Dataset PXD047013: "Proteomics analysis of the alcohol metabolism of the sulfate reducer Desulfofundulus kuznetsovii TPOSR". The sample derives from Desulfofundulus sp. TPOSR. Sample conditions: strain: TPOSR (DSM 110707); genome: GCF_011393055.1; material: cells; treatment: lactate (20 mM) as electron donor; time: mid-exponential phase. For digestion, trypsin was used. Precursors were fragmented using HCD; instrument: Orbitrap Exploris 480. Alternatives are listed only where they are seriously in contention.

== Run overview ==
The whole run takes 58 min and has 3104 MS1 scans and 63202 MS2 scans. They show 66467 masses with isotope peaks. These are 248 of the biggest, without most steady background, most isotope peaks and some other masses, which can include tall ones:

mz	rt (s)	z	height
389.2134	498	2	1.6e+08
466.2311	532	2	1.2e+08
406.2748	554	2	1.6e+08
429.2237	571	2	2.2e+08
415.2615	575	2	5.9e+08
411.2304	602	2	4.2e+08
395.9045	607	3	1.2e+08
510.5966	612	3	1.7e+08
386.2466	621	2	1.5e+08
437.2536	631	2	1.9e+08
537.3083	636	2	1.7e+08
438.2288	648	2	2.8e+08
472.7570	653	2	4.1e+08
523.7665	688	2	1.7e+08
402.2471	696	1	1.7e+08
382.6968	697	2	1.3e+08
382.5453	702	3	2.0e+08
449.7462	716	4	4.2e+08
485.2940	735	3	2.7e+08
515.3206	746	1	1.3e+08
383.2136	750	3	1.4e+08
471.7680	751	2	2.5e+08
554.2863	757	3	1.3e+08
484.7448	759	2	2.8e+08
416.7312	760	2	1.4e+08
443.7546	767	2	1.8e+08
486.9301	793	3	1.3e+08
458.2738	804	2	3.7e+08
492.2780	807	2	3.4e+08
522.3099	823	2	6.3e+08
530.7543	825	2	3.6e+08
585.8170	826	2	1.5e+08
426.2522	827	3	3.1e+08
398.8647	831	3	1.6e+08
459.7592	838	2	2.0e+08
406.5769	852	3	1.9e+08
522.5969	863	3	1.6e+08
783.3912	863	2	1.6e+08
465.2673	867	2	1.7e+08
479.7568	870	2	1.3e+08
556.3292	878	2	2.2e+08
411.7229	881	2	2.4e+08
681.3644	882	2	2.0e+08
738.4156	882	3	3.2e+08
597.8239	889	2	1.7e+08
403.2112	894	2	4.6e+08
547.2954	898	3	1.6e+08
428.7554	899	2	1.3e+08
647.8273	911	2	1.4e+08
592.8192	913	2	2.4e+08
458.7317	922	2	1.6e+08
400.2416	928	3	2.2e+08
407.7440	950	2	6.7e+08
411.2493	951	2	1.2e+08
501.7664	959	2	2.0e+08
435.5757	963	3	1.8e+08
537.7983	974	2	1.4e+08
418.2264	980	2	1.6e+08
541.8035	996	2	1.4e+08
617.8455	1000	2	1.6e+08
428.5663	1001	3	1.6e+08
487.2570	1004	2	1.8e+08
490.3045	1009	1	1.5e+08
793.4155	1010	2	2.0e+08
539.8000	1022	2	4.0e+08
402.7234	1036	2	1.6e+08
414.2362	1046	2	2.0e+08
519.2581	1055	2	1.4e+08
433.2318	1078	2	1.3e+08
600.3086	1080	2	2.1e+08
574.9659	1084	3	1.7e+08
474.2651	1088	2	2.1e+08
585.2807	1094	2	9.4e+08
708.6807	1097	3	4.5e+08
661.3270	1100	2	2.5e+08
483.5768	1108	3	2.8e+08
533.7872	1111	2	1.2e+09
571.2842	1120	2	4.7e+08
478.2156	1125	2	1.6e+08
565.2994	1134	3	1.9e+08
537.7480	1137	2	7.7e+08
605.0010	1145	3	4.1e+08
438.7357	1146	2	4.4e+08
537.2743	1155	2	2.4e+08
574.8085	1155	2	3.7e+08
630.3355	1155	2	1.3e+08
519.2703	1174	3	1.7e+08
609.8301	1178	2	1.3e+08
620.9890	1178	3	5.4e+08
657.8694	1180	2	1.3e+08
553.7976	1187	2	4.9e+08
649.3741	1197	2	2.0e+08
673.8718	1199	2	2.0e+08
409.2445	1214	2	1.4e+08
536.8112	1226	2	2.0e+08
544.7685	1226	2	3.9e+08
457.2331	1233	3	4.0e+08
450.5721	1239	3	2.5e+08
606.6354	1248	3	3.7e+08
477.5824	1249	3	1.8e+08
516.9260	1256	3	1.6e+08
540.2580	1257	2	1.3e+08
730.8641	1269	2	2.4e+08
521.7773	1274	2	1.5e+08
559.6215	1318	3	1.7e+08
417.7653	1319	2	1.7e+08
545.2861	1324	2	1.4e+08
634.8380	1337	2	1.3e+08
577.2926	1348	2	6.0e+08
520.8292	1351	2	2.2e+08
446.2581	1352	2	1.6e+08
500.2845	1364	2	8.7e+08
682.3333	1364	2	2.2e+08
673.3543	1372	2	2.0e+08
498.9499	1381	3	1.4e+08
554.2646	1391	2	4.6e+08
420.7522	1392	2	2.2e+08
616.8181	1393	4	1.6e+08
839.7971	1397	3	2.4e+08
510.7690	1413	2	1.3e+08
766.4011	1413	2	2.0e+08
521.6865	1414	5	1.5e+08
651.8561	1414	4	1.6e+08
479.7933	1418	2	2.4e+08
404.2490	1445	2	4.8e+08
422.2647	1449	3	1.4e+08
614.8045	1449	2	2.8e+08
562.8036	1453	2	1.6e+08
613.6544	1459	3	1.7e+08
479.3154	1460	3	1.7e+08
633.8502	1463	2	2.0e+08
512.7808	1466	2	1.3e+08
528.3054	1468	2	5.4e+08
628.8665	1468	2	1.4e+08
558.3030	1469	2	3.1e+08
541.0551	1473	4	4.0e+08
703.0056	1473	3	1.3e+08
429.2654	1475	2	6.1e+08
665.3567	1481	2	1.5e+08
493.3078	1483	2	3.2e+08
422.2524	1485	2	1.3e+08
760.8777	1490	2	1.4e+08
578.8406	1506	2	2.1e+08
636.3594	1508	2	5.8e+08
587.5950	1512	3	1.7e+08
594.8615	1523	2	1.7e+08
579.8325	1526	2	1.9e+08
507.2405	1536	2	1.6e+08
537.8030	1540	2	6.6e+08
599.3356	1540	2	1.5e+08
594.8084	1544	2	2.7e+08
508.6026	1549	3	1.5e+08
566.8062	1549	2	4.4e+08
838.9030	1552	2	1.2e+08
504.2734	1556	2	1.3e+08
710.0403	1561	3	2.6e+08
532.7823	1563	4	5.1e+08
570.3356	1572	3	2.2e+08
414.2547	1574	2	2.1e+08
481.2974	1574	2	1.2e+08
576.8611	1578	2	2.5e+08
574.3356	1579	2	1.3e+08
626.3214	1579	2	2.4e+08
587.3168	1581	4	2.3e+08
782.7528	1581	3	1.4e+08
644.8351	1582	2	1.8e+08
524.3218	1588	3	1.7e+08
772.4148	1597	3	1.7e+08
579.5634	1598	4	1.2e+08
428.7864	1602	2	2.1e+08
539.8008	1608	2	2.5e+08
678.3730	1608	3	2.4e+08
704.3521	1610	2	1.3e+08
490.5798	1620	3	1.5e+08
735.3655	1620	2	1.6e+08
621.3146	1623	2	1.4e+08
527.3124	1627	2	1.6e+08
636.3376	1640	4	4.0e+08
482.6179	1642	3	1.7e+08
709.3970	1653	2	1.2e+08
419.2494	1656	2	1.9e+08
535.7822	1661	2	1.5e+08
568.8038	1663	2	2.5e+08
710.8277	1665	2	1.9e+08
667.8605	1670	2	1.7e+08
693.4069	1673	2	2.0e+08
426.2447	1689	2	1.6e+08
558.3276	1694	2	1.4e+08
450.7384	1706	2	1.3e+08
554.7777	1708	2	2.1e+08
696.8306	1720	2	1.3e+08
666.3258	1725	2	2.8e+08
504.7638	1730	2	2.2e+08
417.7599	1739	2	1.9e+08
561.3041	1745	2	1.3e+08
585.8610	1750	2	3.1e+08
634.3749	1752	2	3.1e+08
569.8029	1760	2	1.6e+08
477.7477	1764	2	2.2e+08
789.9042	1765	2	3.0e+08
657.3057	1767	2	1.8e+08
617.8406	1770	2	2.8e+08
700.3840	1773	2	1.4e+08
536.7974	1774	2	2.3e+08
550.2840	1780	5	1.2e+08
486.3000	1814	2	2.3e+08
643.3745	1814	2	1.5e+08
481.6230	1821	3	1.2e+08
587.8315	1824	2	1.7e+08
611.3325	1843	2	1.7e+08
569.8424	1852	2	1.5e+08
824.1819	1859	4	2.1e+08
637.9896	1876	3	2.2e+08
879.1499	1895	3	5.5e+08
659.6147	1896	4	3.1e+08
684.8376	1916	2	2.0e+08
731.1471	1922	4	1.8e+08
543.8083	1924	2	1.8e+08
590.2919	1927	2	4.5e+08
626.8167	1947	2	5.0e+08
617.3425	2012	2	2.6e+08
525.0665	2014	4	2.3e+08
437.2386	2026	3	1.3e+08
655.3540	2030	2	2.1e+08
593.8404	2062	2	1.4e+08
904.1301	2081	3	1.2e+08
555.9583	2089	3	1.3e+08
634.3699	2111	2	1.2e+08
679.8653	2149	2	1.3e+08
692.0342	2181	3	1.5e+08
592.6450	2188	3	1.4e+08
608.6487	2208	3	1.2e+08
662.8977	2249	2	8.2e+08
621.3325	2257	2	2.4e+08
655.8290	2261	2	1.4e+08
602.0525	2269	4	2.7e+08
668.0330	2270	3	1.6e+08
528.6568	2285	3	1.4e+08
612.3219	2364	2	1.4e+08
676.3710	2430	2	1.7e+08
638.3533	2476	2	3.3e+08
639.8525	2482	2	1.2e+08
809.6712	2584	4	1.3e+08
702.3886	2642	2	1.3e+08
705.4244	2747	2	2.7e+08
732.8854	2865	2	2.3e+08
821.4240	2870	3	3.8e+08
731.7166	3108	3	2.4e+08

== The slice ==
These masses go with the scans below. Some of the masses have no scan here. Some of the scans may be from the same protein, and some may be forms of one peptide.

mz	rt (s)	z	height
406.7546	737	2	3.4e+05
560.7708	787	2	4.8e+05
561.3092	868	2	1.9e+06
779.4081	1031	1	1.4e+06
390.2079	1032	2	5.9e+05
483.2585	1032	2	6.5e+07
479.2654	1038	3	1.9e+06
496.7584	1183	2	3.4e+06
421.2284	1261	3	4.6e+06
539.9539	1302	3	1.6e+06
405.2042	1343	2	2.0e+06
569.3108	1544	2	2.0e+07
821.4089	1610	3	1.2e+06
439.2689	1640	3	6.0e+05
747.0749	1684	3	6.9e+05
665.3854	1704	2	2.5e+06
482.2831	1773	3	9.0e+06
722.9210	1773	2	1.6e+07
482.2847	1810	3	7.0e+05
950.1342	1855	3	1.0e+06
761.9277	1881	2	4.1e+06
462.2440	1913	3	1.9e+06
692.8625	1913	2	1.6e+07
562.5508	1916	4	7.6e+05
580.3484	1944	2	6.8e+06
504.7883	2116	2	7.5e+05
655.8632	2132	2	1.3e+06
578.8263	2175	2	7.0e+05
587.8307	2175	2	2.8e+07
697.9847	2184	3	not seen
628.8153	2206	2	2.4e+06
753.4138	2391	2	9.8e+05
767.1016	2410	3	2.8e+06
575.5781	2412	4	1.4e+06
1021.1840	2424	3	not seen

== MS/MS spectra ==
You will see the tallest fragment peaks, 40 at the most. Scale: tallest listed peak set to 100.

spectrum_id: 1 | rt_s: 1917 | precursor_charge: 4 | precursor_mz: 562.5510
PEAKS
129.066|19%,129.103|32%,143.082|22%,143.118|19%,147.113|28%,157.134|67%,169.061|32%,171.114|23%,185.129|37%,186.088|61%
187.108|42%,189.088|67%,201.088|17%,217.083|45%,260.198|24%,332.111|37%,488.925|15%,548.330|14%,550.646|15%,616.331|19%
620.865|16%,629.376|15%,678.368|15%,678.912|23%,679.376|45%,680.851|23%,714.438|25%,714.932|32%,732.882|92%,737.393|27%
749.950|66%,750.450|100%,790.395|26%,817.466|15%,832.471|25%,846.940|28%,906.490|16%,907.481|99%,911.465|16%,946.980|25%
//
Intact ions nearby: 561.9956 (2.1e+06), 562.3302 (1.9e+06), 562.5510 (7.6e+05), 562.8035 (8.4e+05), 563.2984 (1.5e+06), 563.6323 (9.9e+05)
Proposed peptides:
1. AIVAAELDPTFRDELAEKMK - very likely, 90%
Protein: Fe-S oxidoreductase (SAMN02745219_00968, A0A1M6DM28, Desulfofundulus thermosubterraneus)
Matched peaks: y1 147.113, y12(2+) 732.882, y12(3+) 488.925, y13(2+) 790.395, y14(2+) 846.940, y15(2+) 911.465, y16(2+) 946.980, b2 185.129, y1-H2O 129.103, a2 157.134

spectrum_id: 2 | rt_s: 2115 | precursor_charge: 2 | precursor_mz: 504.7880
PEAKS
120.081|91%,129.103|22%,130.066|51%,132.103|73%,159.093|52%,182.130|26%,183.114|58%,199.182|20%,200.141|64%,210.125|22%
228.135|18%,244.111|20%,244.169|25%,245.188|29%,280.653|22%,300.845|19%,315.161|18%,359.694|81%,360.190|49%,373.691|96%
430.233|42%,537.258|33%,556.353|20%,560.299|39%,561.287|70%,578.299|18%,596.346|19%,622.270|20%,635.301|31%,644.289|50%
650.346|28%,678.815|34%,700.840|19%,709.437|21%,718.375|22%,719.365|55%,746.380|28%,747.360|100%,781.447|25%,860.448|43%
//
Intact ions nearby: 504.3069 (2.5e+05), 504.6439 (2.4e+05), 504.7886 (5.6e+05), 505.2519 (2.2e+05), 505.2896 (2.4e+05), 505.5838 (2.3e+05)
Proposed peptides:
1. QVVGHGWLL - near certain, 98%
Protein: Methionine--tRNA ligase (metG, A0A1M6HVC8, Desulfofundulus thermosubterraneus)
Matched peaks: y1 132.103, y2 245.188, y7 781.447, b2 228.135, b6 578.299, b2-H2O 210.125, b6-H2O 560.299, b6-NH3 561.287, b6-H2O(2+) 280.653, b7-H2O 746.380, b7-NH3 747.360, b7-H2O(2+) 373.691, b8-NH3 860.448, b8-H2O(2+) 430.233, a2 200.141, GW internal 244.111, immonium W 159.093

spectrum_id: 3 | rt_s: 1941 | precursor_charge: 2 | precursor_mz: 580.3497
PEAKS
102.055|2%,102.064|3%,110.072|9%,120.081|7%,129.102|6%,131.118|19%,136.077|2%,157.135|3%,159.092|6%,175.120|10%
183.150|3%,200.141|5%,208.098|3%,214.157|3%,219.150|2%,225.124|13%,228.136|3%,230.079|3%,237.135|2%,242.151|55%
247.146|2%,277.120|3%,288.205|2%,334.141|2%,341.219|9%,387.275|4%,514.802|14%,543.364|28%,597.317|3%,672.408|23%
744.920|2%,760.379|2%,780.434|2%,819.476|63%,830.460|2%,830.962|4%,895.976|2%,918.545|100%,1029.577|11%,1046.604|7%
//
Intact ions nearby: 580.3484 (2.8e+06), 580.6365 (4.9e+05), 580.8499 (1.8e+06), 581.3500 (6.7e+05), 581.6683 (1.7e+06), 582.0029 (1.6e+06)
Proposed peptides:
1. IQVFEGVVIR - near certain, 99%
Protein: Large ribosomal subunit protein bL19 (rplS, A0A1M6KV44, Desulfofundulus thermosubterraneus)
Matched peaks: y1 175.120, y2 288.205, y3 387.275, y5 543.364, y6 672.408, y7 819.476, y8 918.545, y9 1046.604, b2 242.151, b3 341.219, y9-NH3 1029.577, y9-H2O(2+) 514.802, b2-NH3 225.124, a2 214.157, QV-CO internal 200.141, VF-CO internal 219.150, QV internal 228.136, VF internal 247.146, FE internal 277.120, FEG internal 334.141, immonium E 102.055, immonium F 120.081

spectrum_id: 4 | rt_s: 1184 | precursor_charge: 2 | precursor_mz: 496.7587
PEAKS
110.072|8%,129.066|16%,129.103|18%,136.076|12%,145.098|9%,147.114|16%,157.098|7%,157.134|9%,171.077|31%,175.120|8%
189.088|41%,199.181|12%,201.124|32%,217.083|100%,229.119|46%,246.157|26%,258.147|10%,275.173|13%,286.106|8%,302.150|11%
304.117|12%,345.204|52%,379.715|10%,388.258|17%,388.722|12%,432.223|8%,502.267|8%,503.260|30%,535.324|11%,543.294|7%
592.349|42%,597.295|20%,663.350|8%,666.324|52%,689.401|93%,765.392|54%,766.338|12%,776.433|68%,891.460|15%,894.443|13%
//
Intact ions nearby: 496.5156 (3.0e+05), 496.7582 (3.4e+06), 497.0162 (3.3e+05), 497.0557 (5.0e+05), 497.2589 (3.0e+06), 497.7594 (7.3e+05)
Proposed peptides:
1. TDSPGFLQK - near certain, 99%
Protein: Fe-S oxidoreductase (SAMN02745219_00968, A0A1M6DM28, Desulfofundulus thermosubterraneus)
Matched peaks: y1 147.114, y2 275.173, y3 388.258, y4 535.324, y5 592.349, y6 689.401, y6(2+) 345.204, y7 776.433, y7(2+) 388.722, y8 891.460, b2 217.083, b3 304.117, y1-H2O 129.103, y2-NH3 258.147, y7-H2O(2+) 379.715, b3-H2O 286.106, a2 189.088, PGF internal 302.150, PGFLQ internal 543.294

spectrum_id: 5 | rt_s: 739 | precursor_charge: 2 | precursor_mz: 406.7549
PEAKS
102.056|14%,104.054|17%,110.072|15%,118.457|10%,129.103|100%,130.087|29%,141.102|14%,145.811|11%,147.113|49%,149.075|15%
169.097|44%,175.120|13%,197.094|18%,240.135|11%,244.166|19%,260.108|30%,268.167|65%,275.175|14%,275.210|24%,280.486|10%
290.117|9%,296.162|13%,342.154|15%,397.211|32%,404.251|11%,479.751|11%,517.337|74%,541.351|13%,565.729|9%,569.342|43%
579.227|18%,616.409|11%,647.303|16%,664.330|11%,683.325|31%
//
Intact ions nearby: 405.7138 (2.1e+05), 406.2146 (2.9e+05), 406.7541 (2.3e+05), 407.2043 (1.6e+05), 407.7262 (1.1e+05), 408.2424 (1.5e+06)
Proposed peptides: unknown

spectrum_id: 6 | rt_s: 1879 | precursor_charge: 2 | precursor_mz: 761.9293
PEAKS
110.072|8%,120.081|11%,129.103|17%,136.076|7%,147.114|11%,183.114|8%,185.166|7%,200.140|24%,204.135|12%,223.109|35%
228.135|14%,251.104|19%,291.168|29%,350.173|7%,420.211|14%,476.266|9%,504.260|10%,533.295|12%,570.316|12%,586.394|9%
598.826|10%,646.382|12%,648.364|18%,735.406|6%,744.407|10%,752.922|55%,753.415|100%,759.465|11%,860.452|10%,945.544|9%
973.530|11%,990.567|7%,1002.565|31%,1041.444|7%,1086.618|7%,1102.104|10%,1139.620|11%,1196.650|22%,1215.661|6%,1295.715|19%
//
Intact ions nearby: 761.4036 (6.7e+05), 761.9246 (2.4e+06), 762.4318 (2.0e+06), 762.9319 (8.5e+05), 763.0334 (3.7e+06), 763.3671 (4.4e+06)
Against scan 2, the neutral mass is about 514.28 Da heavier. Recurring here: scan 2's b2. Moved by the same mass: that scan's y1 to 646.382 (y6 here), y2 to 759.465 (y7 here), y7 to 1295.715 (y12 here).
Proposed peptides:
1. QVVGHGWLLLESGK - near certain, 99%
Protein: Methionine--tRNA ligase (metG, A0A1M6HVC8, Desulfofundulus thermosubterraneus)
Matched peaks: y1 147.114, y2 204.135, y3 291.168, y4 420.211, y5 533.295, y6 646.382, y7 759.465, y8 945.544, y9 1002.565, y10 1139.620, y10(2+) 570.316, y11 1196.650, y11(2+) 598.826, y12 1295.715, y12(2+) 648.364, b2 228.135, y1-H2O 129.103, b5-NH3 504.260, b8-NH3 860.452, b9-NH3 973.530, b10-NH3 1086.618, b11-NH3 1215.661, a2 200.140, p-H2O(2+) 752.922, p-NH3(2+) 753.415, immonium H 110.072

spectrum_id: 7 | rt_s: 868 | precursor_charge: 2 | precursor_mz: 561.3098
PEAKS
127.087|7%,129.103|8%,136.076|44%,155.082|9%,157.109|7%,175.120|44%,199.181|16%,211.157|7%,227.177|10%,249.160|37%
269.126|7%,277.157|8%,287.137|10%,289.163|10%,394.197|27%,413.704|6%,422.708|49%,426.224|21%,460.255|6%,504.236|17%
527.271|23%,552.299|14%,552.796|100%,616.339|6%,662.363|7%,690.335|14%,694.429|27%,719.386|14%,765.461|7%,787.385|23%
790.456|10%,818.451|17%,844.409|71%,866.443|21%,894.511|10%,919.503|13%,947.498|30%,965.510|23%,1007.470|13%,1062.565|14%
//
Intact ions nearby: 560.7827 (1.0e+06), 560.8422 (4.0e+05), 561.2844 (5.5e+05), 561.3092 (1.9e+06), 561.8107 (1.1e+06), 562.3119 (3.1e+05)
Proposed peptides:
1. RVSYGVGVER - near certain, 99%
Protein: Large ribosomal subunit protein bL19 (rplS, A0A1M6KV44, Desulfofundulus thermosubterraneus)
Matched peaks: y1 175.120, y4 460.255, y6 616.339, y8 866.443, y9 965.510, b6 662.363, b7 719.386, b8 818.451, b9 947.498, y1-H2O 157.109, y2-NH3 287.137, a8 790.456, a9 919.503, p-H2O(2+) 552.299, p-NH3(2+) 552.796, immonium Y 136.076
Probably mixed in: LYGPYTHGGR (2+, m/z 560.78): b2 277.157, y3 289.163, y4 426.224, y5 527.271, y6 690.335, y7 787.385, y8 844.409, y9 1007.470

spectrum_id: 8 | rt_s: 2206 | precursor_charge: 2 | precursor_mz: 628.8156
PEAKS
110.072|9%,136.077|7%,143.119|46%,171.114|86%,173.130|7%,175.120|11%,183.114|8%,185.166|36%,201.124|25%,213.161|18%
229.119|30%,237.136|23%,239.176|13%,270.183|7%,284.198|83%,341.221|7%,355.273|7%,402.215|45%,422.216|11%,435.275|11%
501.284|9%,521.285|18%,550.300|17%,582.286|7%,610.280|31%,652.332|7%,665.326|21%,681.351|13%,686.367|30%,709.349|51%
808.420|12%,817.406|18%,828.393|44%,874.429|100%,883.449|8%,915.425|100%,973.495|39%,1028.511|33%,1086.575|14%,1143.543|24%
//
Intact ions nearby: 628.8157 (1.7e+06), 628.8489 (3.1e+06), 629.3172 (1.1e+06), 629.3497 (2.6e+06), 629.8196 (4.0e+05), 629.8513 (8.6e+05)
Proposed peptides:
1. LDISYDDFIR - near certain, 99%
Protein: Methionine--tRNA ligase (metG, A0A1M6HVC8, Desulfofundulus thermosubterraneus)
Matched peaks: y1 175.120, y3 435.275, y4 550.300, y5 665.326, y6 828.393, y7 915.425, y8 1028.511, y9 1143.543, b2 229.119, a2 201.124, immonium Y 136.077

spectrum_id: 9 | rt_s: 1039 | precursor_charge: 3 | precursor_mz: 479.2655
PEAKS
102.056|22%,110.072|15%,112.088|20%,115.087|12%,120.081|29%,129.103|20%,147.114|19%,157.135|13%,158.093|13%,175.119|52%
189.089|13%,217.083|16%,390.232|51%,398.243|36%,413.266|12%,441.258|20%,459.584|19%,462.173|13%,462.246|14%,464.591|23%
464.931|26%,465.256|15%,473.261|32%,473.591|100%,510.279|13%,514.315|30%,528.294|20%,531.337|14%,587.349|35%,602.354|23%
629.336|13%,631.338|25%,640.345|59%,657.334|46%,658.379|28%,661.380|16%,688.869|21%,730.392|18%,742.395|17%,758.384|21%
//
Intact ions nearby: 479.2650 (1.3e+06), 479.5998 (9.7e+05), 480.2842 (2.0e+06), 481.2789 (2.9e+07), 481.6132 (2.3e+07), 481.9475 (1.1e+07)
Proposed peptides:
1. RGGGLSETFTVRR - near certain, 99%
Protein: Large ribosomal subunit protein bL19 (rplS, A0A1M6KV44, Desulfofundulus thermosubterraneus)
Matched peaks: y1 175.119, y4 531.337, y6(2+) 390.232, y12(2+) 640.345, b5 441.258, b6 528.294, b7 657.334, b8 758.384, b12(2+) 631.338, y1-NH3 158.093, y3-NH3 413.266, y4-NH3 514.315, y5-NH3 661.380, b6-H2O 510.279, a7 629.336, a8 730.392, p-H2O(3+) 473.261, p-NH3(3+) 473.591, SE-CO internal 189.089, SE internal 217.083, immonium E 102.056, immonium R-NH3 112.088, immonium F 120.081

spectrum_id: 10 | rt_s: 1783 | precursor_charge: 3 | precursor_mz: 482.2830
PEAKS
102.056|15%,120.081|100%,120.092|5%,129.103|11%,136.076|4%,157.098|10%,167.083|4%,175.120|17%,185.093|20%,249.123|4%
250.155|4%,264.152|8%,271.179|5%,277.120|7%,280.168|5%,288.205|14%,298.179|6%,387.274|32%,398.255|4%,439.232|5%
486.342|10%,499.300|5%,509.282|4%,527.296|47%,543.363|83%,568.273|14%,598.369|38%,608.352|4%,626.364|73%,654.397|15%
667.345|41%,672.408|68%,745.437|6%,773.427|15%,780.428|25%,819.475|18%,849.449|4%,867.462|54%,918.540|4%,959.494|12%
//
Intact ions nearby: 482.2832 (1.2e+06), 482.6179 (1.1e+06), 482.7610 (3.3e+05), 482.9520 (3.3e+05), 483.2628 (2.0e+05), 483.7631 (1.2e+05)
Compared with scan 3, the neutral mass is about 285.14 Da heavier. Shared peaks include that scan's y1, y2, y3, y5, y6, y7 and y8. Moved by the same mass: scan 3's b2 to 527.296 (b4 here), b3 to 626.364 (b5 here).
Proposed peptides:
1. ERIQVFEGVVIR - near certain, 99%
Protein: Large ribosomal subunit protein bL19 (rplS, A0A1M6KV44, Desulfofundulus thermosubterraneus)
Matched peaks: y1 175.120, y2 288.205, y3 387.274, y4 486.342, y5 543.363, y6 672.408, y7 819.475, y8 918.540, b4 527.296, b4(2+) 264.152, b5 626.364, b6 773.427, b8 959.494, y2-NH3 271.179, y6-H2O 654.397, b4-H2O 509.282, b5-H2O 608.352, a1 102.056, a4 499.300, a5 598.369, a6 745.437, GV-CO internal 129.103, GV internal 157.098, FE-CO internal 249.123, FE internal 277.120, RIQ internal 398.255, immonium F 120.081

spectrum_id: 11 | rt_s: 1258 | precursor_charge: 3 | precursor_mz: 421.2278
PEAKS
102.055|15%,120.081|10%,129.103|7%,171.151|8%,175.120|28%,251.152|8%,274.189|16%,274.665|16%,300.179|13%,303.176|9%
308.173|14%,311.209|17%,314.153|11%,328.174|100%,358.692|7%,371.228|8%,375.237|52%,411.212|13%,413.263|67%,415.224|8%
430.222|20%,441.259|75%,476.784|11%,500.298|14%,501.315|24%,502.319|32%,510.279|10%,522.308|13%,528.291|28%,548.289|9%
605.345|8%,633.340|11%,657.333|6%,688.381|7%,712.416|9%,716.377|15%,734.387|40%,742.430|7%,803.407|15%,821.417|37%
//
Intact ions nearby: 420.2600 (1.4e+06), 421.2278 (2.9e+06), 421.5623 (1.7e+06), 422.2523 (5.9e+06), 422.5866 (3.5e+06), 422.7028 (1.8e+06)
Against scan 9, the neutral mass is about 174.11 Da lighter. The peaks in common include scan 9's b5, b6, b7 and y1. Moved by the same mass, divided by the ion's charge: that scan's y6(2+) to 303.176 (y5(2+) here).
Proposed peptides:
1. RGGGLSET[-18.0106]FTVR - very likely, 90%
Protein: Large ribosomal subunit protein bL19 (rplS, A0A1M6KV44, Desulfofundulus thermosubterraneus)
Matched peaks: y1 175.120, y2 274.189, y3 375.237, y4 522.308, y5 605.345, y5(2+) 303.176, y6 734.387, y7 821.417, y7(2+) 411.212, b4 328.174, b5 441.259, b6 528.291, b7 657.333, y6-H2O 716.377, y6-H2O(2+) 358.692, y7-H2O 803.407, b6-H2O 510.279, a4 300.179, a5 413.263, a6 500.298, p-H2O(3+) 415.224, immonium E 102.055, immonium F 120.081

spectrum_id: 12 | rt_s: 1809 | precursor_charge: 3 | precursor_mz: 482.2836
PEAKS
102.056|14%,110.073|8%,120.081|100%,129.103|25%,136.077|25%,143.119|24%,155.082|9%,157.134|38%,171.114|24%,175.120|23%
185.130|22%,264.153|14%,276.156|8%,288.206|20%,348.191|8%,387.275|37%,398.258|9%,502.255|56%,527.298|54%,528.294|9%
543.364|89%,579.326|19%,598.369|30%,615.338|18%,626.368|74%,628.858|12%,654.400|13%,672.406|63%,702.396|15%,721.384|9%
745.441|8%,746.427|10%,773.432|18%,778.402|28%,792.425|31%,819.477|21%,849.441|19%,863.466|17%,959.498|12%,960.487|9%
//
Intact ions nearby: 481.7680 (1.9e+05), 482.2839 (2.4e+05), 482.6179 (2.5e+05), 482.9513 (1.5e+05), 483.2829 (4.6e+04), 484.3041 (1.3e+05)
Same precursor as scan 10 and at about the same time. The peaks in common include scan 10's b6, b8, y1, y2, y3, y5, y6 and y7.
Proposed peptides:
1. ERIQVFEGVVIR - near certain, 99%
Protein: Large ribosomal subunit protein bL19 (rplS, A0A1M6KV44, Desulfofundulus thermosubterraneus)
Matched peaks: y1 175.120, y2 288.206, y3 387.275, y5 543.364, y6 672.406, y7 819.477, b4 527.298, b4(2+) 264.153, b5 626.368, b6 773.432, b8 959.498, b10(2+) 579.326, y6-H2O 654.400, a1 102.056, a5 598.369, a6 745.441, immonium F 120.081

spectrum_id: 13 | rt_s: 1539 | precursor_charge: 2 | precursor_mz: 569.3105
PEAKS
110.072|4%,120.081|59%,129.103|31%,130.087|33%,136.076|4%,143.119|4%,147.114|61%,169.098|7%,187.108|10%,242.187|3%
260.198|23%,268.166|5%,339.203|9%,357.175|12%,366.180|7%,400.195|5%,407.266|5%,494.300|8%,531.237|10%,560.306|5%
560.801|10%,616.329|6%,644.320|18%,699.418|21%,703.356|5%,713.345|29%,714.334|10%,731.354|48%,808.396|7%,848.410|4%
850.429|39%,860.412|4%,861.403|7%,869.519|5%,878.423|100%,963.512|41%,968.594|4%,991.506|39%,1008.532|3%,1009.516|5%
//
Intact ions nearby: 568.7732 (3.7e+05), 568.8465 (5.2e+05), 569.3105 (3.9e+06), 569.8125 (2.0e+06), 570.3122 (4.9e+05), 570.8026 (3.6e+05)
Proposed peptides:
1. RNEMISFIK - near certain, 99%
Protein: Methionine--tRNA ligase (metG, A0A1M6HVC8, Desulfofundulus thermosubterraneus)
Matched peaks: y1 147.114, y2 260.198, y3 407.266, y4 494.300, b3 400.195, b4 531.237, b5 644.320, b6 731.354, b6(2+) 366.180, b7 878.423, b8 991.506, y1-H2O 129.103, y1-NH3 130.087, y2-H2O 242.187, b6-H2O 713.345, b6-NH3 714.334, b6-H2O(2+) 357.175, b7-H2O 860.412, b7-NH3 861.403, a5 616.329, a6 703.356, a7 850.429, a8 963.512, p-H2O(2+) 560.306, p-NH3(2+) 560.801, immonium F 120.081

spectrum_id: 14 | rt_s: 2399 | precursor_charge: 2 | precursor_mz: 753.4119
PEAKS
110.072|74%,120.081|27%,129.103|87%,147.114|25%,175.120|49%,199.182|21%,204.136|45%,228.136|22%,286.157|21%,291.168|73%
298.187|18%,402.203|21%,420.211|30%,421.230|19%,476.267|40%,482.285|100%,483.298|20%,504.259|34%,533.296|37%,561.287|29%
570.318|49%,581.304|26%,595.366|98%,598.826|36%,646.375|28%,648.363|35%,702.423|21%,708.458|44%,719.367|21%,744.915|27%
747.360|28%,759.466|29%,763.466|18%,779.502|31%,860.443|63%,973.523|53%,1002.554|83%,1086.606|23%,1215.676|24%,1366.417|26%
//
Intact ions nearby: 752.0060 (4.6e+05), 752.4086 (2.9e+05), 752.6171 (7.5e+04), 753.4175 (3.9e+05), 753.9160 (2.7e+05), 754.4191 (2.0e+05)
Against scan 6, this peptide measures about 17.03 Da lighter. Recurring here: that scan's y4, y5, y6, y7, y9, y10(2+), y11(2+) and y12(2+).
Proposed peptides:
1. [-17.0265]-QVVGHGWLLLESGK - near certain, 99%
Protein: Methionine--tRNA ligase (metG, A0A1M6HVC8, Desulfofundulus thermosubterraneus)
Matched peaks: y1 147.114, y2 204.136, y3 291.168, y4 420.211, y5 533.296, y6 646.375, y7 759.466, y9 1002.554, y10(2+) 570.318, y11(2+) 598.826, y12(2+) 648.363, b5 504.259, b6 561.287, b7 747.360, b8 860.443, b9 973.523, b10 1086.606, b11 1215.676, y1-H2O 129.103, y4-H2O 402.203, a5 476.267, a7 719.367, immonium H 110.072

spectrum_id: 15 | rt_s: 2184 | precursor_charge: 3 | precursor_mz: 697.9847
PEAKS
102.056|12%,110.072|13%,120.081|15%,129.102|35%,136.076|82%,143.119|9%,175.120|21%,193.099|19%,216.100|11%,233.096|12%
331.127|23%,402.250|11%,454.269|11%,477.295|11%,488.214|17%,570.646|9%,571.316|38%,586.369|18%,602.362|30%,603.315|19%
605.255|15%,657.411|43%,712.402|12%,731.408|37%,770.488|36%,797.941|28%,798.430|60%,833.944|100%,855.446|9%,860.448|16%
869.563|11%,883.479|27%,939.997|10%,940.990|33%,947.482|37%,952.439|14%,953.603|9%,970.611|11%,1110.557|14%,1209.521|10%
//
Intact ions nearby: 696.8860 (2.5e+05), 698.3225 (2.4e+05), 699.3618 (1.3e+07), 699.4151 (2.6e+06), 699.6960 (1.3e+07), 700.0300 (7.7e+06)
Proposed peptides:
1. EMPFGADAYYSEESLVQR - very likely, 90%
Protein: Methionine--tRNA ligase (metG, A0A1M6HVC8, Desulfofundulus thermosubterraneus)
Matched peaks: y1 175.120, y3 402.250, y5 602.362, y6 731.408, y7 860.448, y8 947.482, y9 1110.557, a1 102.056, a2 233.096, PFGAD internal 488.214, immonium F 120.081, immonium Y 136.076

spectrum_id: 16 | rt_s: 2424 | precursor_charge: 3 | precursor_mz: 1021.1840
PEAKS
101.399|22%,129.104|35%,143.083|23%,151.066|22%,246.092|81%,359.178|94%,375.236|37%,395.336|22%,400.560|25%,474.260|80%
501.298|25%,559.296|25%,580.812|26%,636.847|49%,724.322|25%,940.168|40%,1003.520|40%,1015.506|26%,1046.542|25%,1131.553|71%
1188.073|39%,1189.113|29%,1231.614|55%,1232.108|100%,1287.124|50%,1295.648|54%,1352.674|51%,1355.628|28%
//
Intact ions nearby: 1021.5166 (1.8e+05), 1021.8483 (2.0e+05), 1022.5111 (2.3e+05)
Proposed peptides:
1. MNLIQSLEQEQMKTDIPDFRPGDTVR - very likely, 90%
Protein: Large ribosomal subunit protein bL19 (rplS, A0A1M6KV44, Desulfofundulus thermosubterraneus)
Matched peaks: y3 375.236, y8(2+) 474.260, y11(2+) 636.847, y20(2+) 1188.073, y21(2+) 1231.614, y22(2+) 1295.648, b2 246.092, b3 359.178, b19(2+) 1131.553, y22-NH3(2+) 1287.124, p-NH3(3+) 1015.506, y21(2+) M+1 1232.108

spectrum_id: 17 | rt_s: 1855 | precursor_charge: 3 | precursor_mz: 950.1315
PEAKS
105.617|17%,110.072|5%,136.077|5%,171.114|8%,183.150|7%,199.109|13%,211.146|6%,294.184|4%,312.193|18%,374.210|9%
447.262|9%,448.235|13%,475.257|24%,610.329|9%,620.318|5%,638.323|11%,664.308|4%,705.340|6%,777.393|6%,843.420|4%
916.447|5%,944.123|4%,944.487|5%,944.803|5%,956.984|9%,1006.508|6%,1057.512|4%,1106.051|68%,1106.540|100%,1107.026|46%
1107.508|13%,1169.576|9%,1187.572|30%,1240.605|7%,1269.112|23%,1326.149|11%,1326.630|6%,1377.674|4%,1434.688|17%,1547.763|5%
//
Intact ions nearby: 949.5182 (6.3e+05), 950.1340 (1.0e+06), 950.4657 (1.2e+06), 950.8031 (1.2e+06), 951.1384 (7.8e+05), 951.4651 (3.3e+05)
Proposed peptides:
1. TPIYYPSDNLHIGHAYTTVAADAMAR - near certain, 99%
Protein: Methionine--tRNA ligase (metG, A0A1M6HVC8, Desulfofundulus thermosubterraneus)
Matched peaks: y4 448.235, y7 705.340, y10 1006.508, y11 1169.576, y12 1240.605, y13 1377.674, y14 1434.688, y15 1547.763, y20(2+) 1057.512, y21(2+) 1106.051, y22(2+) 1187.572, y23(2+) 1269.112, y25(3+) 916.447, b2 199.109, b3 312.193, b4 475.257, b5 638.323, b3-H2O 294.184, b5-H2O 620.318, a2 171.114, a4 447.262, a5 610.329, p-H2O(3+) 944.123, PI-CO internal 183.150, PI internal 211.146, PIY internal 374.210, PSDNLH internal 664.308, immonium H 110.072, immonium Y 136.077

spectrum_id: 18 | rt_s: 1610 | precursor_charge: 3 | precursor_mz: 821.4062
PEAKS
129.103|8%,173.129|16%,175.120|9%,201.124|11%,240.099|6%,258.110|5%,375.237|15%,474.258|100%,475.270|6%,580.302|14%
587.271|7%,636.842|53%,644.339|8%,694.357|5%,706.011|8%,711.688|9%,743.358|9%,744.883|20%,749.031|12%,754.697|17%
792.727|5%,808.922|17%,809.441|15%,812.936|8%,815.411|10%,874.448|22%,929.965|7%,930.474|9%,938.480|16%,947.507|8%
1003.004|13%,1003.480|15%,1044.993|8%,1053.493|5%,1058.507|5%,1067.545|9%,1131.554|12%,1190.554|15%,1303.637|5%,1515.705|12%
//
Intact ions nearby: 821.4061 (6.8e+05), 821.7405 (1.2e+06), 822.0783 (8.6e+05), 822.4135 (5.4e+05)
Against scan 16, the neutral mass is about 599.33 Da lighter. Shared peaks include scan 16's y3, y8(2+) and y11(2+).
Proposed peptides:
1. SLEQEQMKTDIPDFRPGDTVR - near certain, 99%
Protein: Large ribosomal subunit protein bL19 (rplS, A0A1M6KV44, Desulfofundulus thermosubterraneus)
Matched peaks: y1 175.120, y3 375.237, y6 644.339, y8 947.507, y8(2+) 474.258, y10(2+) 580.302, y11(2+) 636.842, y12(2+) 694.357, y13(2+) 744.883, y14(2+) 808.922, y15(2+) 874.448, y16(2+) 938.480, y17(2+) 1003.004, y18(3+) 711.688, y19(2+) 1131.554, b2 201.124, b5 587.271, b10 1190.554, b11 1303.637, b13 1515.705, y8-NH3 930.474, y16-NH3(2+) 929.965, y18-NH3(2+) 1058.507, a2 173.129, p-H2O(3+) 815.411, EQ-H2O internal 240.099, EQ internal 258.110

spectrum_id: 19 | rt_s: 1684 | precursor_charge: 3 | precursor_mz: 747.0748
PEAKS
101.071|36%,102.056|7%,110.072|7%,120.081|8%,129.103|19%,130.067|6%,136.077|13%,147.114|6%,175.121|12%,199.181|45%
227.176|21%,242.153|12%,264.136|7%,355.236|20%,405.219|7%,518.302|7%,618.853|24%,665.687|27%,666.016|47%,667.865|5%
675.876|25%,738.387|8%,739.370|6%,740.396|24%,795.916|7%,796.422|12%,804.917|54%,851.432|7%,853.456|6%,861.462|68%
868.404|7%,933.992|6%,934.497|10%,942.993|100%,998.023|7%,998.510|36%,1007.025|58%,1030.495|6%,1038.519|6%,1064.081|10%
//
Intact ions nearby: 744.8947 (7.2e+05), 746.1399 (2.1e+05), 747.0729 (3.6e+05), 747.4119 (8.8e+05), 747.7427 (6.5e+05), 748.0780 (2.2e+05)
Proposed peptides:
1. LLQYIEENPHFIQPVSRR - very likely, 90%
Protein: Methionine--tRNA ligase (metG, A0A1M6HVC8, Desulfofundulus thermosubterraneus)
Matched peaks: y1 175.121, y10(2+) 618.853, y11(2+) 675.876, y12(2+) 740.396, y13(2+) 804.917, y14(2+) 861.462, y15(2+) 942.993, y16(2+) 1007.025, b2 227.176, b3 355.236, b4 518.302, y13-H2O(2+) 795.916, y15-H2O(2+) 933.992, y16-H2O(2+) 998.023, y16-NH3(2+) 998.510, a2 199.181, LQ internal 242.153, immonium Q 101.071, immonium E 102.056, immonium H 110.072, immonium F 120.081, immonium Y 136.077, y13-H2O(2+) M+1 796.422, y15-H2O(2+) M+1 934.497

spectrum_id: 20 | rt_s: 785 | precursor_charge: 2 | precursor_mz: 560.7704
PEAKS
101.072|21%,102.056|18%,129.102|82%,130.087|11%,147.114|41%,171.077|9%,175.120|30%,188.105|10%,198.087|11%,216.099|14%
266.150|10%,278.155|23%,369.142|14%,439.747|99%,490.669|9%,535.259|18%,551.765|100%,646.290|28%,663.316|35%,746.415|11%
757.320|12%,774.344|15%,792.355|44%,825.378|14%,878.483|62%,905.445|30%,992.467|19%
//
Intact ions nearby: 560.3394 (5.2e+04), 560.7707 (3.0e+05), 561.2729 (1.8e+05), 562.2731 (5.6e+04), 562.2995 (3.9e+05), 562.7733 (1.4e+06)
Proposed peptides:
1. QSLEQEQMK - near certain, 99%
Protein: Large ribosomal subunit protein bL19 (rplS, A0A1M6KV44, Desulfofundulus thermosubterraneus)
Matched peaks: y1 147.114, y2 278.155, y4 535.259, y5 663.316, y6 792.355, y7 905.445, b2 216.099, y1-H2O 129.102, y1-NH3 130.087, y5-NH3 646.290, y6-H2O 774.344, b2-H2O 198.087, b7-H2O 825.378, a1 101.072, a2 188.105, p-H2O(2+) 551.765, immonium E 102.056

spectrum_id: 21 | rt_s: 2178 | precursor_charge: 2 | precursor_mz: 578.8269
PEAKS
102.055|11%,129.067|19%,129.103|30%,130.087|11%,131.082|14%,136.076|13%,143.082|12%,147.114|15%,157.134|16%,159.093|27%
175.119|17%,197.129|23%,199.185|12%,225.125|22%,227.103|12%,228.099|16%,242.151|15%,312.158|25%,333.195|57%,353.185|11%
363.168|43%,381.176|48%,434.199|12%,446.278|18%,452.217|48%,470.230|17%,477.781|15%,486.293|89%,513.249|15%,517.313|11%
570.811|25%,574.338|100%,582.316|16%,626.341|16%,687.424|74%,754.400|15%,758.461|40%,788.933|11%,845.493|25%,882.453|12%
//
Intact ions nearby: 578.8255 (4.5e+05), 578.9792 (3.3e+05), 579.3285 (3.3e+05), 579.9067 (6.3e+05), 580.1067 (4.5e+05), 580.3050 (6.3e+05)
Proposed peptides:
1. [-18.0106]-ELSSALGAIWK - likely, 75%
Protein: Methionine--tRNA ligase (metG, A0A1M6HVC8, Desulfofundulus thermosubterraneus), if the peptide is right
Matched peaks: y1 147.114, y2 333.195, y3 446.278, y4 517.313, y5 574.338, y6 687.424, y7 758.461, y8 845.493, b2 225.125, b3 312.158, b5 470.230, y1-H2O 129.103, y1-NH3 130.087, b4-H2O 381.176, b5-H2O 452.217, a2 197.129, GA internal 129.067, ALG internal 242.151, immonium E 102.055, immonium W 159.093

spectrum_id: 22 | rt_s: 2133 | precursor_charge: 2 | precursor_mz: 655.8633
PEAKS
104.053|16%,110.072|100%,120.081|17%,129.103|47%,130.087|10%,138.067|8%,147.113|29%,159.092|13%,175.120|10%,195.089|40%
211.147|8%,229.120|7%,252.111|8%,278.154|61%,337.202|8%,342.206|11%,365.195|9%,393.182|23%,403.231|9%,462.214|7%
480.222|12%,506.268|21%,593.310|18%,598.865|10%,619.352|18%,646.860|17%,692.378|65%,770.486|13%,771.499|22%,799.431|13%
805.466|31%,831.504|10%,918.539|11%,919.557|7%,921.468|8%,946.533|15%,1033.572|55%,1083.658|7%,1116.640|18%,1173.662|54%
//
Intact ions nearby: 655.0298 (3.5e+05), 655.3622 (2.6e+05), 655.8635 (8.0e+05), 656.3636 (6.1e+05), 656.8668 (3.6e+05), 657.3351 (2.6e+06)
Proposed peptides:
1. HGGIDLVLLDMK - near certain, 99%
Protein: Stage 0 sporulation protein A homolog (SAMN02745219_02844, A0A1M6KC69, Desulfofundulus thermosubterraneus)
Matched peaks: y1 147.113, y2 278.154, y3 393.182, y4 506.268, y5 619.352, y7 831.504, y8 946.533, y10 1116.640, y11 1173.662, b2 195.089, b3 252.111, b4 365.195, b5 480.222, b6 593.310, b7 692.378, b8 805.466, b8(2+) 403.231, b9 918.539, b10 1033.572, y1-H2O 129.103, y1-NH3 130.087, b5-H2O 462.214, a4 337.202, p-H2O(2+) 646.860, ID internal 229.120, IDL internal 342.206, immonium M 104.053, immonium H 110.072

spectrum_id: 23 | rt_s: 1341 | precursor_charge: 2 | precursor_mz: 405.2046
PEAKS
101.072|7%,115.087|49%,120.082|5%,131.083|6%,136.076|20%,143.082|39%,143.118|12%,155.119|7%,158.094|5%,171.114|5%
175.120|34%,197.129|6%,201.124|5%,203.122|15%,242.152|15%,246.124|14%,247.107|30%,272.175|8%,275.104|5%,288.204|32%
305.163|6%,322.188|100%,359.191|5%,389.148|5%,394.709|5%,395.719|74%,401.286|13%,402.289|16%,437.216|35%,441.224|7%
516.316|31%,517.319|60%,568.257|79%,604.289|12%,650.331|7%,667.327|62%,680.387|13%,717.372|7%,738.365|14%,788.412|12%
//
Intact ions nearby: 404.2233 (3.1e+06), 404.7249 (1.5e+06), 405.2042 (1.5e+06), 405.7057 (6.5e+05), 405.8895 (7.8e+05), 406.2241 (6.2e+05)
Proposed peptides:
1. AAVMDFR - near certain, 99%
Protein: Fe-S oxidoreductase (SAMN02745219_00968, A0A1M6DM28, Desulfofundulus thermosubterraneus)
Matched peaks: y1 175.120, y2 322.188, y3 437.216, y4 568.257, y5 667.327, y6 738.365, b2 143.082, b3 242.152, y1-NH3 158.094, y2-NH3 305.163, a2 115.087, AV-CO internal 143.118, AV internal 171.114, immonium F 120.082

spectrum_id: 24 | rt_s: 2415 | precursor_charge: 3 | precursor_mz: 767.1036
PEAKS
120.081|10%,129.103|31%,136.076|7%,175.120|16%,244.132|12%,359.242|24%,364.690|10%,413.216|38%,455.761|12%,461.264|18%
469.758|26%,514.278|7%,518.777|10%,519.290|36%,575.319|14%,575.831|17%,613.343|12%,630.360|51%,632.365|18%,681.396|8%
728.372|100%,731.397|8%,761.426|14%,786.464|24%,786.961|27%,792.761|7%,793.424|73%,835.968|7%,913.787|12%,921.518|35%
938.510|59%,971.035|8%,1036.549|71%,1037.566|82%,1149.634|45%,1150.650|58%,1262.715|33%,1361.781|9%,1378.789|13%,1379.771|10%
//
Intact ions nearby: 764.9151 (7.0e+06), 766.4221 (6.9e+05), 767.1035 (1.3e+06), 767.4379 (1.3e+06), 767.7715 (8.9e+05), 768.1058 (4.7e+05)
Proposed peptides:
1. SRGNVVDPLVLIDKYGVDAIR - near certain, 99%
Protein: a variant or close relative of Methionine--tRNA ligase (metG, A0A1M6HVC8, Desulfofundulus thermosubterraneus)
Matched peaks: y1 175.120, y3 359.242, y6 630.360, y7 793.424, y8 921.518, y8(2+) 461.264, y9 1036.549, y9(2+) 518.777, y10 1149.634, y10(2+) 575.319, y11 1262.715, y12 1361.781, y12(2+) 681.396, y14(2+) 786.464, b5 514.278, b6 613.343, b7 728.372, b7(2+) 364.690, b8(2+) 413.216, b9 938.510, b9(2+) 469.758, b10(2+) 519.290, b11(2+) 575.831, b18(2+) 971.035, p-NH3(3+) 761.426, DK internal 244.132, immonium Y 136.076, y14(2+) M+1 786.961

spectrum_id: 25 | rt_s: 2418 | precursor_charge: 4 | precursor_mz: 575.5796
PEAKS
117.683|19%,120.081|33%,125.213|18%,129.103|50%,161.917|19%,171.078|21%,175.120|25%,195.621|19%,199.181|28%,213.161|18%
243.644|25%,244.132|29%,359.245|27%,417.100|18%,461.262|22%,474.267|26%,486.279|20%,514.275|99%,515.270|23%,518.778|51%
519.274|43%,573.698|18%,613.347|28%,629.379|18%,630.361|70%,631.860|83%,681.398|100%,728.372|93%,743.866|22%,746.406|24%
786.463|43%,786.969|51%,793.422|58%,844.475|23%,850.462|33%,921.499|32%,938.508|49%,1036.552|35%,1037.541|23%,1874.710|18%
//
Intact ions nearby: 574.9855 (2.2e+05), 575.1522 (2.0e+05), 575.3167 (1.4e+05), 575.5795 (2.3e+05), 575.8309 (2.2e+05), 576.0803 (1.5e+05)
Same neutral mass as scan 24, at another charge and at about the same time. Shared peaks include scan 24's y3, y6, y7, y8(2+), y9, y9(2+), y12(2+) and y14(2+).
Proposed peptides:
1. SRGNVVDPLVLIDKYGVDAIR - near certain, 99%
Protein: a variant or close relative of Methionine--tRNA ligase (metG, A0A1M6HVC8, Desulfofundulus thermosubterraneus)
Matched peaks: y1 175.120, y3 359.245, y4 474.267, y6 630.361, y7 793.422, y8(2+) 461.262, y9 1036.552, y9(2+) 518.778, y11(2+) 631.860, y12(2+) 681.398, y14(2+) 786.463, b5 514.275, b6 613.347, b7 728.372, b9 938.508, a5 486.279, LV internal 213.161, DK internal 244.132, y14(2+) M+1 786.969

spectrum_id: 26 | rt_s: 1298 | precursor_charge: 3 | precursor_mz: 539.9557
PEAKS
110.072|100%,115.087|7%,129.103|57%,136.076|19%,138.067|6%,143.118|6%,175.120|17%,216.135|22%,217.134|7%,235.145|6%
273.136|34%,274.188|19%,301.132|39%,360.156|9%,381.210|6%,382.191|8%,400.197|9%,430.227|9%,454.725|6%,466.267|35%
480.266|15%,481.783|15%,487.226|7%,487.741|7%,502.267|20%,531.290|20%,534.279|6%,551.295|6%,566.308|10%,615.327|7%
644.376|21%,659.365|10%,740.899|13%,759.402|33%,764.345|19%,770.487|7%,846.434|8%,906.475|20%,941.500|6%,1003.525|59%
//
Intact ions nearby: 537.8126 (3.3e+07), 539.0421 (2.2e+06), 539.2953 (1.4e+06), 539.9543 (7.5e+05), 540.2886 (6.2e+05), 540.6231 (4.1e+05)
Proposed peptides:
1. HYVSKPFDLQEVR - near certain, 99%
Protein: Stage 0 sporulation protein A homolog (SAMN02745219_02844, A0A1M6KC69, Desulfofundulus thermosubterraneus)
Matched peaks: y1 175.120, y2 274.188, y4 531.290, y5 644.376, y6 759.402, y7 906.475, y8 1003.525, y8(2+) 502.267, y9(2+) 566.308, y11(2+) 659.365, y12(2+) 740.899, b2 301.132, b3 400.197, b4 487.226, b5 615.327, b7(2+) 430.227, b8(2+) 487.741, b3-H2O 382.191, a2 273.136, p-NH3(3+) 534.279, SK internal 216.135, PFD internal 360.156, immonium H 110.072, immonium Y 136.076

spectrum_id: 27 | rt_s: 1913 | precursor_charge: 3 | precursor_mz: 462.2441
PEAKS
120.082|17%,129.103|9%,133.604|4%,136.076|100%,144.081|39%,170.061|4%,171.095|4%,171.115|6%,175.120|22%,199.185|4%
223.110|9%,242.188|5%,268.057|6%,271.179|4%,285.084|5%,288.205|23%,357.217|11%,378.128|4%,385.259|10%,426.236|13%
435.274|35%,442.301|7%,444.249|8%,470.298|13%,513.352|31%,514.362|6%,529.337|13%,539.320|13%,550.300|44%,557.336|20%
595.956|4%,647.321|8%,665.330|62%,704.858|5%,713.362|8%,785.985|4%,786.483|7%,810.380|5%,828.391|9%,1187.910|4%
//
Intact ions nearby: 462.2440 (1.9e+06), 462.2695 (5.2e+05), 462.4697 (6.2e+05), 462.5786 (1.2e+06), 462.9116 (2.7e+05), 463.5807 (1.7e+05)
Relative to scan 8, the neutral mass is about 128.09 Da heavier. Shared peaks include that scan's y1, y3, y4, y5 and y6. Shifted by that mass: scan 8's b2 to 357.217 (b3 here).
Proposed peptides:
1. KLDISYDDFIR - near certain, 99%
Protein: Methionine--tRNA ligase (metG, A0A1M6HVC8, Desulfofundulus thermosubterraneus)
Matched peaks: y1 175.120, y2 288.205, y3 435.274, y4 550.300, y5 665.330, y6 828.391, b2 242.188, b3 357.217, b4 470.298, b5 557.336, y2-NH3 271.179, y5-H2O 647.321, y6-H2O 810.380, b5-H2O 539.320, a4 442.301, a5 529.337, immonium F 120.082, immonium Y 136.076

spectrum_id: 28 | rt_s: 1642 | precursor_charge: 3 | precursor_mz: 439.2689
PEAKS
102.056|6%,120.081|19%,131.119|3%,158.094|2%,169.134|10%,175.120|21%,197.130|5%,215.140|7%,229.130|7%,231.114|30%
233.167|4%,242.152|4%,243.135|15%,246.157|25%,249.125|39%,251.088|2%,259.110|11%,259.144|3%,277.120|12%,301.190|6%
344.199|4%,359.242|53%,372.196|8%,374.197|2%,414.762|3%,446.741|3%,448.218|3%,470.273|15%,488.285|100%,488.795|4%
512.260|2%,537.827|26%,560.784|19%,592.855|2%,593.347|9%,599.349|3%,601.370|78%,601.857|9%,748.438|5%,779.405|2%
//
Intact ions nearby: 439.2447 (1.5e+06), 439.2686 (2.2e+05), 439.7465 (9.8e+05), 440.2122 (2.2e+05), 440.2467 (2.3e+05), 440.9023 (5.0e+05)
Proposed peptides:
1. IQVFEGVVIRR - very likely, 90%
Protein: Large ribosomal subunit protein bL19 (rplS, A0A1M6KV44, Desulfofundulus thermosubterraneus)
Matched peaks: y1 175.120, y7(2+) 414.762, y9(2+) 537.827, y10(2+) 601.857, b2 242.152, b4 488.285, y1-NH3 158.094, y10-H2O(2+) 592.855, y10-NH3(2+) 593.347, b4-H2O 470.273, immonium E 102.056, immonium F 120.081

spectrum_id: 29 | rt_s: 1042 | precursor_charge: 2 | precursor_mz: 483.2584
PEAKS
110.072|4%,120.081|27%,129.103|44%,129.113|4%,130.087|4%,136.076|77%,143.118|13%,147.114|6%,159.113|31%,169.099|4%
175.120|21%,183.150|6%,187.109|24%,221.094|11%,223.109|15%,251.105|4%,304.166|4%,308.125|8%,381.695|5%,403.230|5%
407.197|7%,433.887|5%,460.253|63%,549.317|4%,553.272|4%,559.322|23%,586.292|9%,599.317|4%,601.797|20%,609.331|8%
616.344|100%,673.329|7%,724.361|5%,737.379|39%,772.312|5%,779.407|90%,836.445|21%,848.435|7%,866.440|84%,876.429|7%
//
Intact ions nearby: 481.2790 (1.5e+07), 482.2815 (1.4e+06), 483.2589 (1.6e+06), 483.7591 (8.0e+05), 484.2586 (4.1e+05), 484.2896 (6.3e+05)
Relative to scan 7, the neutral mass is about 156.10 Da lighter. Shared peaks include that scan's y1, y4, y6 and y8.
Proposed peptides:
1. VSYGVGVER - near certain, 99%
Protein: Large ribosomal subunit protein bL19 (rplS, A0A1M6KV44, Desulfofundulus thermosubterraneus)
Matched peaks: y1 175.120, y2 304.166, y3 403.230, y4 460.253, y5 559.322, y6 616.344, y7 779.407, y8 866.440, b2 187.109, b4 407.197, y6-NH3 599.317, y7-NH3(2+) 381.695, y8-H2O 848.435, b2-H2O 169.099, a2 159.113, YG internal 221.094, SY-CO internal 223.109, SY internal 251.105, SYG internal 308.125, immonium R 129.113, immonium Y 136.076

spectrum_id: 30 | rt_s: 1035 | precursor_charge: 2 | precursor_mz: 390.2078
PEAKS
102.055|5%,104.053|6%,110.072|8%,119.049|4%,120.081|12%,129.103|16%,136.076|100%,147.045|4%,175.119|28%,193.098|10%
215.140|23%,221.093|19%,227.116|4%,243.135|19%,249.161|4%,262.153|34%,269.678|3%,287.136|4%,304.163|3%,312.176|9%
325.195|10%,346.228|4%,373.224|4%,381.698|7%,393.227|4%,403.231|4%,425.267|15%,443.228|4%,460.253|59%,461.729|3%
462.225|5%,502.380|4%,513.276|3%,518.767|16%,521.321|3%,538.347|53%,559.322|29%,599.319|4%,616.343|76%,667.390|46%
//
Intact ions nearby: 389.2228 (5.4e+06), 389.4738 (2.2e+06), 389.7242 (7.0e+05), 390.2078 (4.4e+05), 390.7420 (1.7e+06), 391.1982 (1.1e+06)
Relative to scan 29, this peptide measures about 186.10 Da lighter. The two peak together, so the shorter may have broken off the longer in the ion source. Recurring here: scan 29's y1, y2, y3, y4, y5 and y6. Moved by the same mass: scan 29's b4 to 221.093 (b2 here).
Proposed peptides:
1. YGVGVER - near certain, 99%
Protein: Large ribosomal subunit protein bL19 (rplS, A0A1M6KV44, Desulfofundulus thermosubterraneus)
Matched peaks: y1 175.119, y2 304.163, y3 403.231, y4 460.253, y5 559.322, y6 616.343, b2 221.093, y2-NH3 287.136, y4-NH3 443.228, y6-NH3 599.319, a2 193.098, p-NH3(2+) 381.698, immonium E 102.055, immonium Y 136.076

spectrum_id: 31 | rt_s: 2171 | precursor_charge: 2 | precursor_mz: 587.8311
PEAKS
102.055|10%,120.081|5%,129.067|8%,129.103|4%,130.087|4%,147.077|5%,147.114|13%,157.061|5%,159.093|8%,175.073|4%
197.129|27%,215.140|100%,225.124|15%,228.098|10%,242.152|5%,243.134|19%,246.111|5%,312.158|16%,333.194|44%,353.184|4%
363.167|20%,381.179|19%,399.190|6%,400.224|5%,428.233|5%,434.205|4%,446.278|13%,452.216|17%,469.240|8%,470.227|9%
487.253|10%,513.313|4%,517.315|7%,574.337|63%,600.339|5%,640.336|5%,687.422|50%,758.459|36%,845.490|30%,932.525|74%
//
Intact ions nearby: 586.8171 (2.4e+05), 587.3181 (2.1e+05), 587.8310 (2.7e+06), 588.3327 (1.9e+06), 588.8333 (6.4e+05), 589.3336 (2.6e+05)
Proposed peptides:
1. ELSSALGAIWK - near certain, 99%
Protein: Methionine--tRNA ligase (metG, A0A1M6HVC8, Desulfofundulus thermosubterraneus)
Matched peaks: y1 147.114, y2 333.194, y3 446.278, y4 517.315, y5 574.337, y6 687.422, y7 758.459, y8 845.490, y9 932.525, b2 243.134, y1-H2O 129.103, y1-NH3 130.087, b2-H2O 225.124, b3-H2O 312.158, b4-H2O 399.190, b5-H2O 470.227, b7-H2O 640.336, a1 102.055, a2 215.140, GA internal 129.067, SS-CO internal 147.077, SS-H2O internal 157.061, SS internal 175.073, SSA-H2O internal 228.098, ALG internal 242.152, SSA internal 246.111, GAIW internal 428.233, immonium W 159.093

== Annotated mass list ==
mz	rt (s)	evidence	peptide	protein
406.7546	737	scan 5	no label	-
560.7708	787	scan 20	QSLEQEQMK	rplS
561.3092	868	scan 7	RVSYGVGVER	rplS
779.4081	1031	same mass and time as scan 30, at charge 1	YGVGVER	rplS
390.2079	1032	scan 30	YGVGVER	rplS
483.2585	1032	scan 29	VSYGVGVER	rplS
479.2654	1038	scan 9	RGGGLSETFTVRR	rplS
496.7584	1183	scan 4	TDSPGFLQK	Fe-S oxidoreductase (A0A1M6DM28)
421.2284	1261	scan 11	RGGGLSET[-18.0106]FTVR	rplS
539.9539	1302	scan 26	HYVSKPFDLQEVR	Stage 0 sporulation protein A homolog (A0A1M6KC69)
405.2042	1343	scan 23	AAVMDFR	Fe-S oxidoreductase (A0A1M6DM28)
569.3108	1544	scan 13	RNEMISFIK	metG
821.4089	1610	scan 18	SLEQEQMKTDIPDFRPGDTVR	rplS
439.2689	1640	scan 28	IQVFEGVVIRR	rplS
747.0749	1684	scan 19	LLQYIEENPHFIQPVSRR	metG
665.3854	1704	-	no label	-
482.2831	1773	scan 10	ERIQVFEGVVIR	rplS
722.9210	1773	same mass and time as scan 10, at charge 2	ERIQVFEGVVIR	rplS
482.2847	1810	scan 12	ERIQVFEGVVIR	rplS
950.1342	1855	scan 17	TPIYYPSDNLHIGHAYTTVAADAMAR	metG
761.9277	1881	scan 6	QVVGHGWLLLESGK	metG
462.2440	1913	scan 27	KLDISYDDFIR	metG
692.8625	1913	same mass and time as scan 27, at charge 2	KLDISYDDFIR	metG
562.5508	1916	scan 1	AIVAAELDPTFRDELAEKMK	Fe-S oxidoreductase (A0A1M6DM28)
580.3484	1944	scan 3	IQVFEGVVIR	rplS
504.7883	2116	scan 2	QVVGHGWLL	metG
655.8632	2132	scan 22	HGGIDLVLLDMK	Stage 0 sporulation protein A homolog (A0A1M6KC69)
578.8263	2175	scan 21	[-18.0106]-ELSSALGAIWK (uncertain)	metG, if the peptide is right
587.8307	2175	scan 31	ELSSALGAIWK	metG
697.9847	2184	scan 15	EMPFGADAYYSEESLVQR	metG
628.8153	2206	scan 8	LDISYDDFIR	metG
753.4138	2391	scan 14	[-17.0265]-QVVGHGWLLLESGK	metG
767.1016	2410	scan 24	SRGNVVDPLVLIDKYGVDAIR	a variant or close relative of metG
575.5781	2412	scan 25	SRGNVVDPLVLIDKYGVDAIR	a variant or close relative of metG
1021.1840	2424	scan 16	MNLIQSLEQEQMKTDIPDFRPGDTVR	rplS

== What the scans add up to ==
- Scans 1, 4 and 23: 3 peptides of Fe-S oxidoreductase (SAMN02745219_00968, A0A1M6DM28, Desulfofundulus thermosubterraneus). These scans cover residues 3-22, 103-111 and 310-316 of its 407 residues.
- Scans 2, 6, 8, 13, 14, 15, 17, 19, 24, 25, 27 and 31: 10 peptides of Methionine--tRNA ligase (metG, A0A1M6HVC8, Desulfofundulus thermosubterraneus) or of its close relatives. Scan 21 may belong here too.
- Scans 3, 7, 9, 10, 11, 12, 16, 18, 20, 28, 29 and 30: 11 peptides of Large ribosomal subunit protein bL19 (rplS, A0A1M6KV44, Desulfofundulus thermosubterraneus). These scans cover residues 1-26 and 37-71 of its 113 residues.
- Scans 22 and 26: 2 peptides of Stage 0 sporulation protein A homolog (SAMN02745219_02844, A0A1M6KC69, Desulfofundulus thermosubterraneus). These scans cover residues 47-58 and 102-114 of its 135 residues.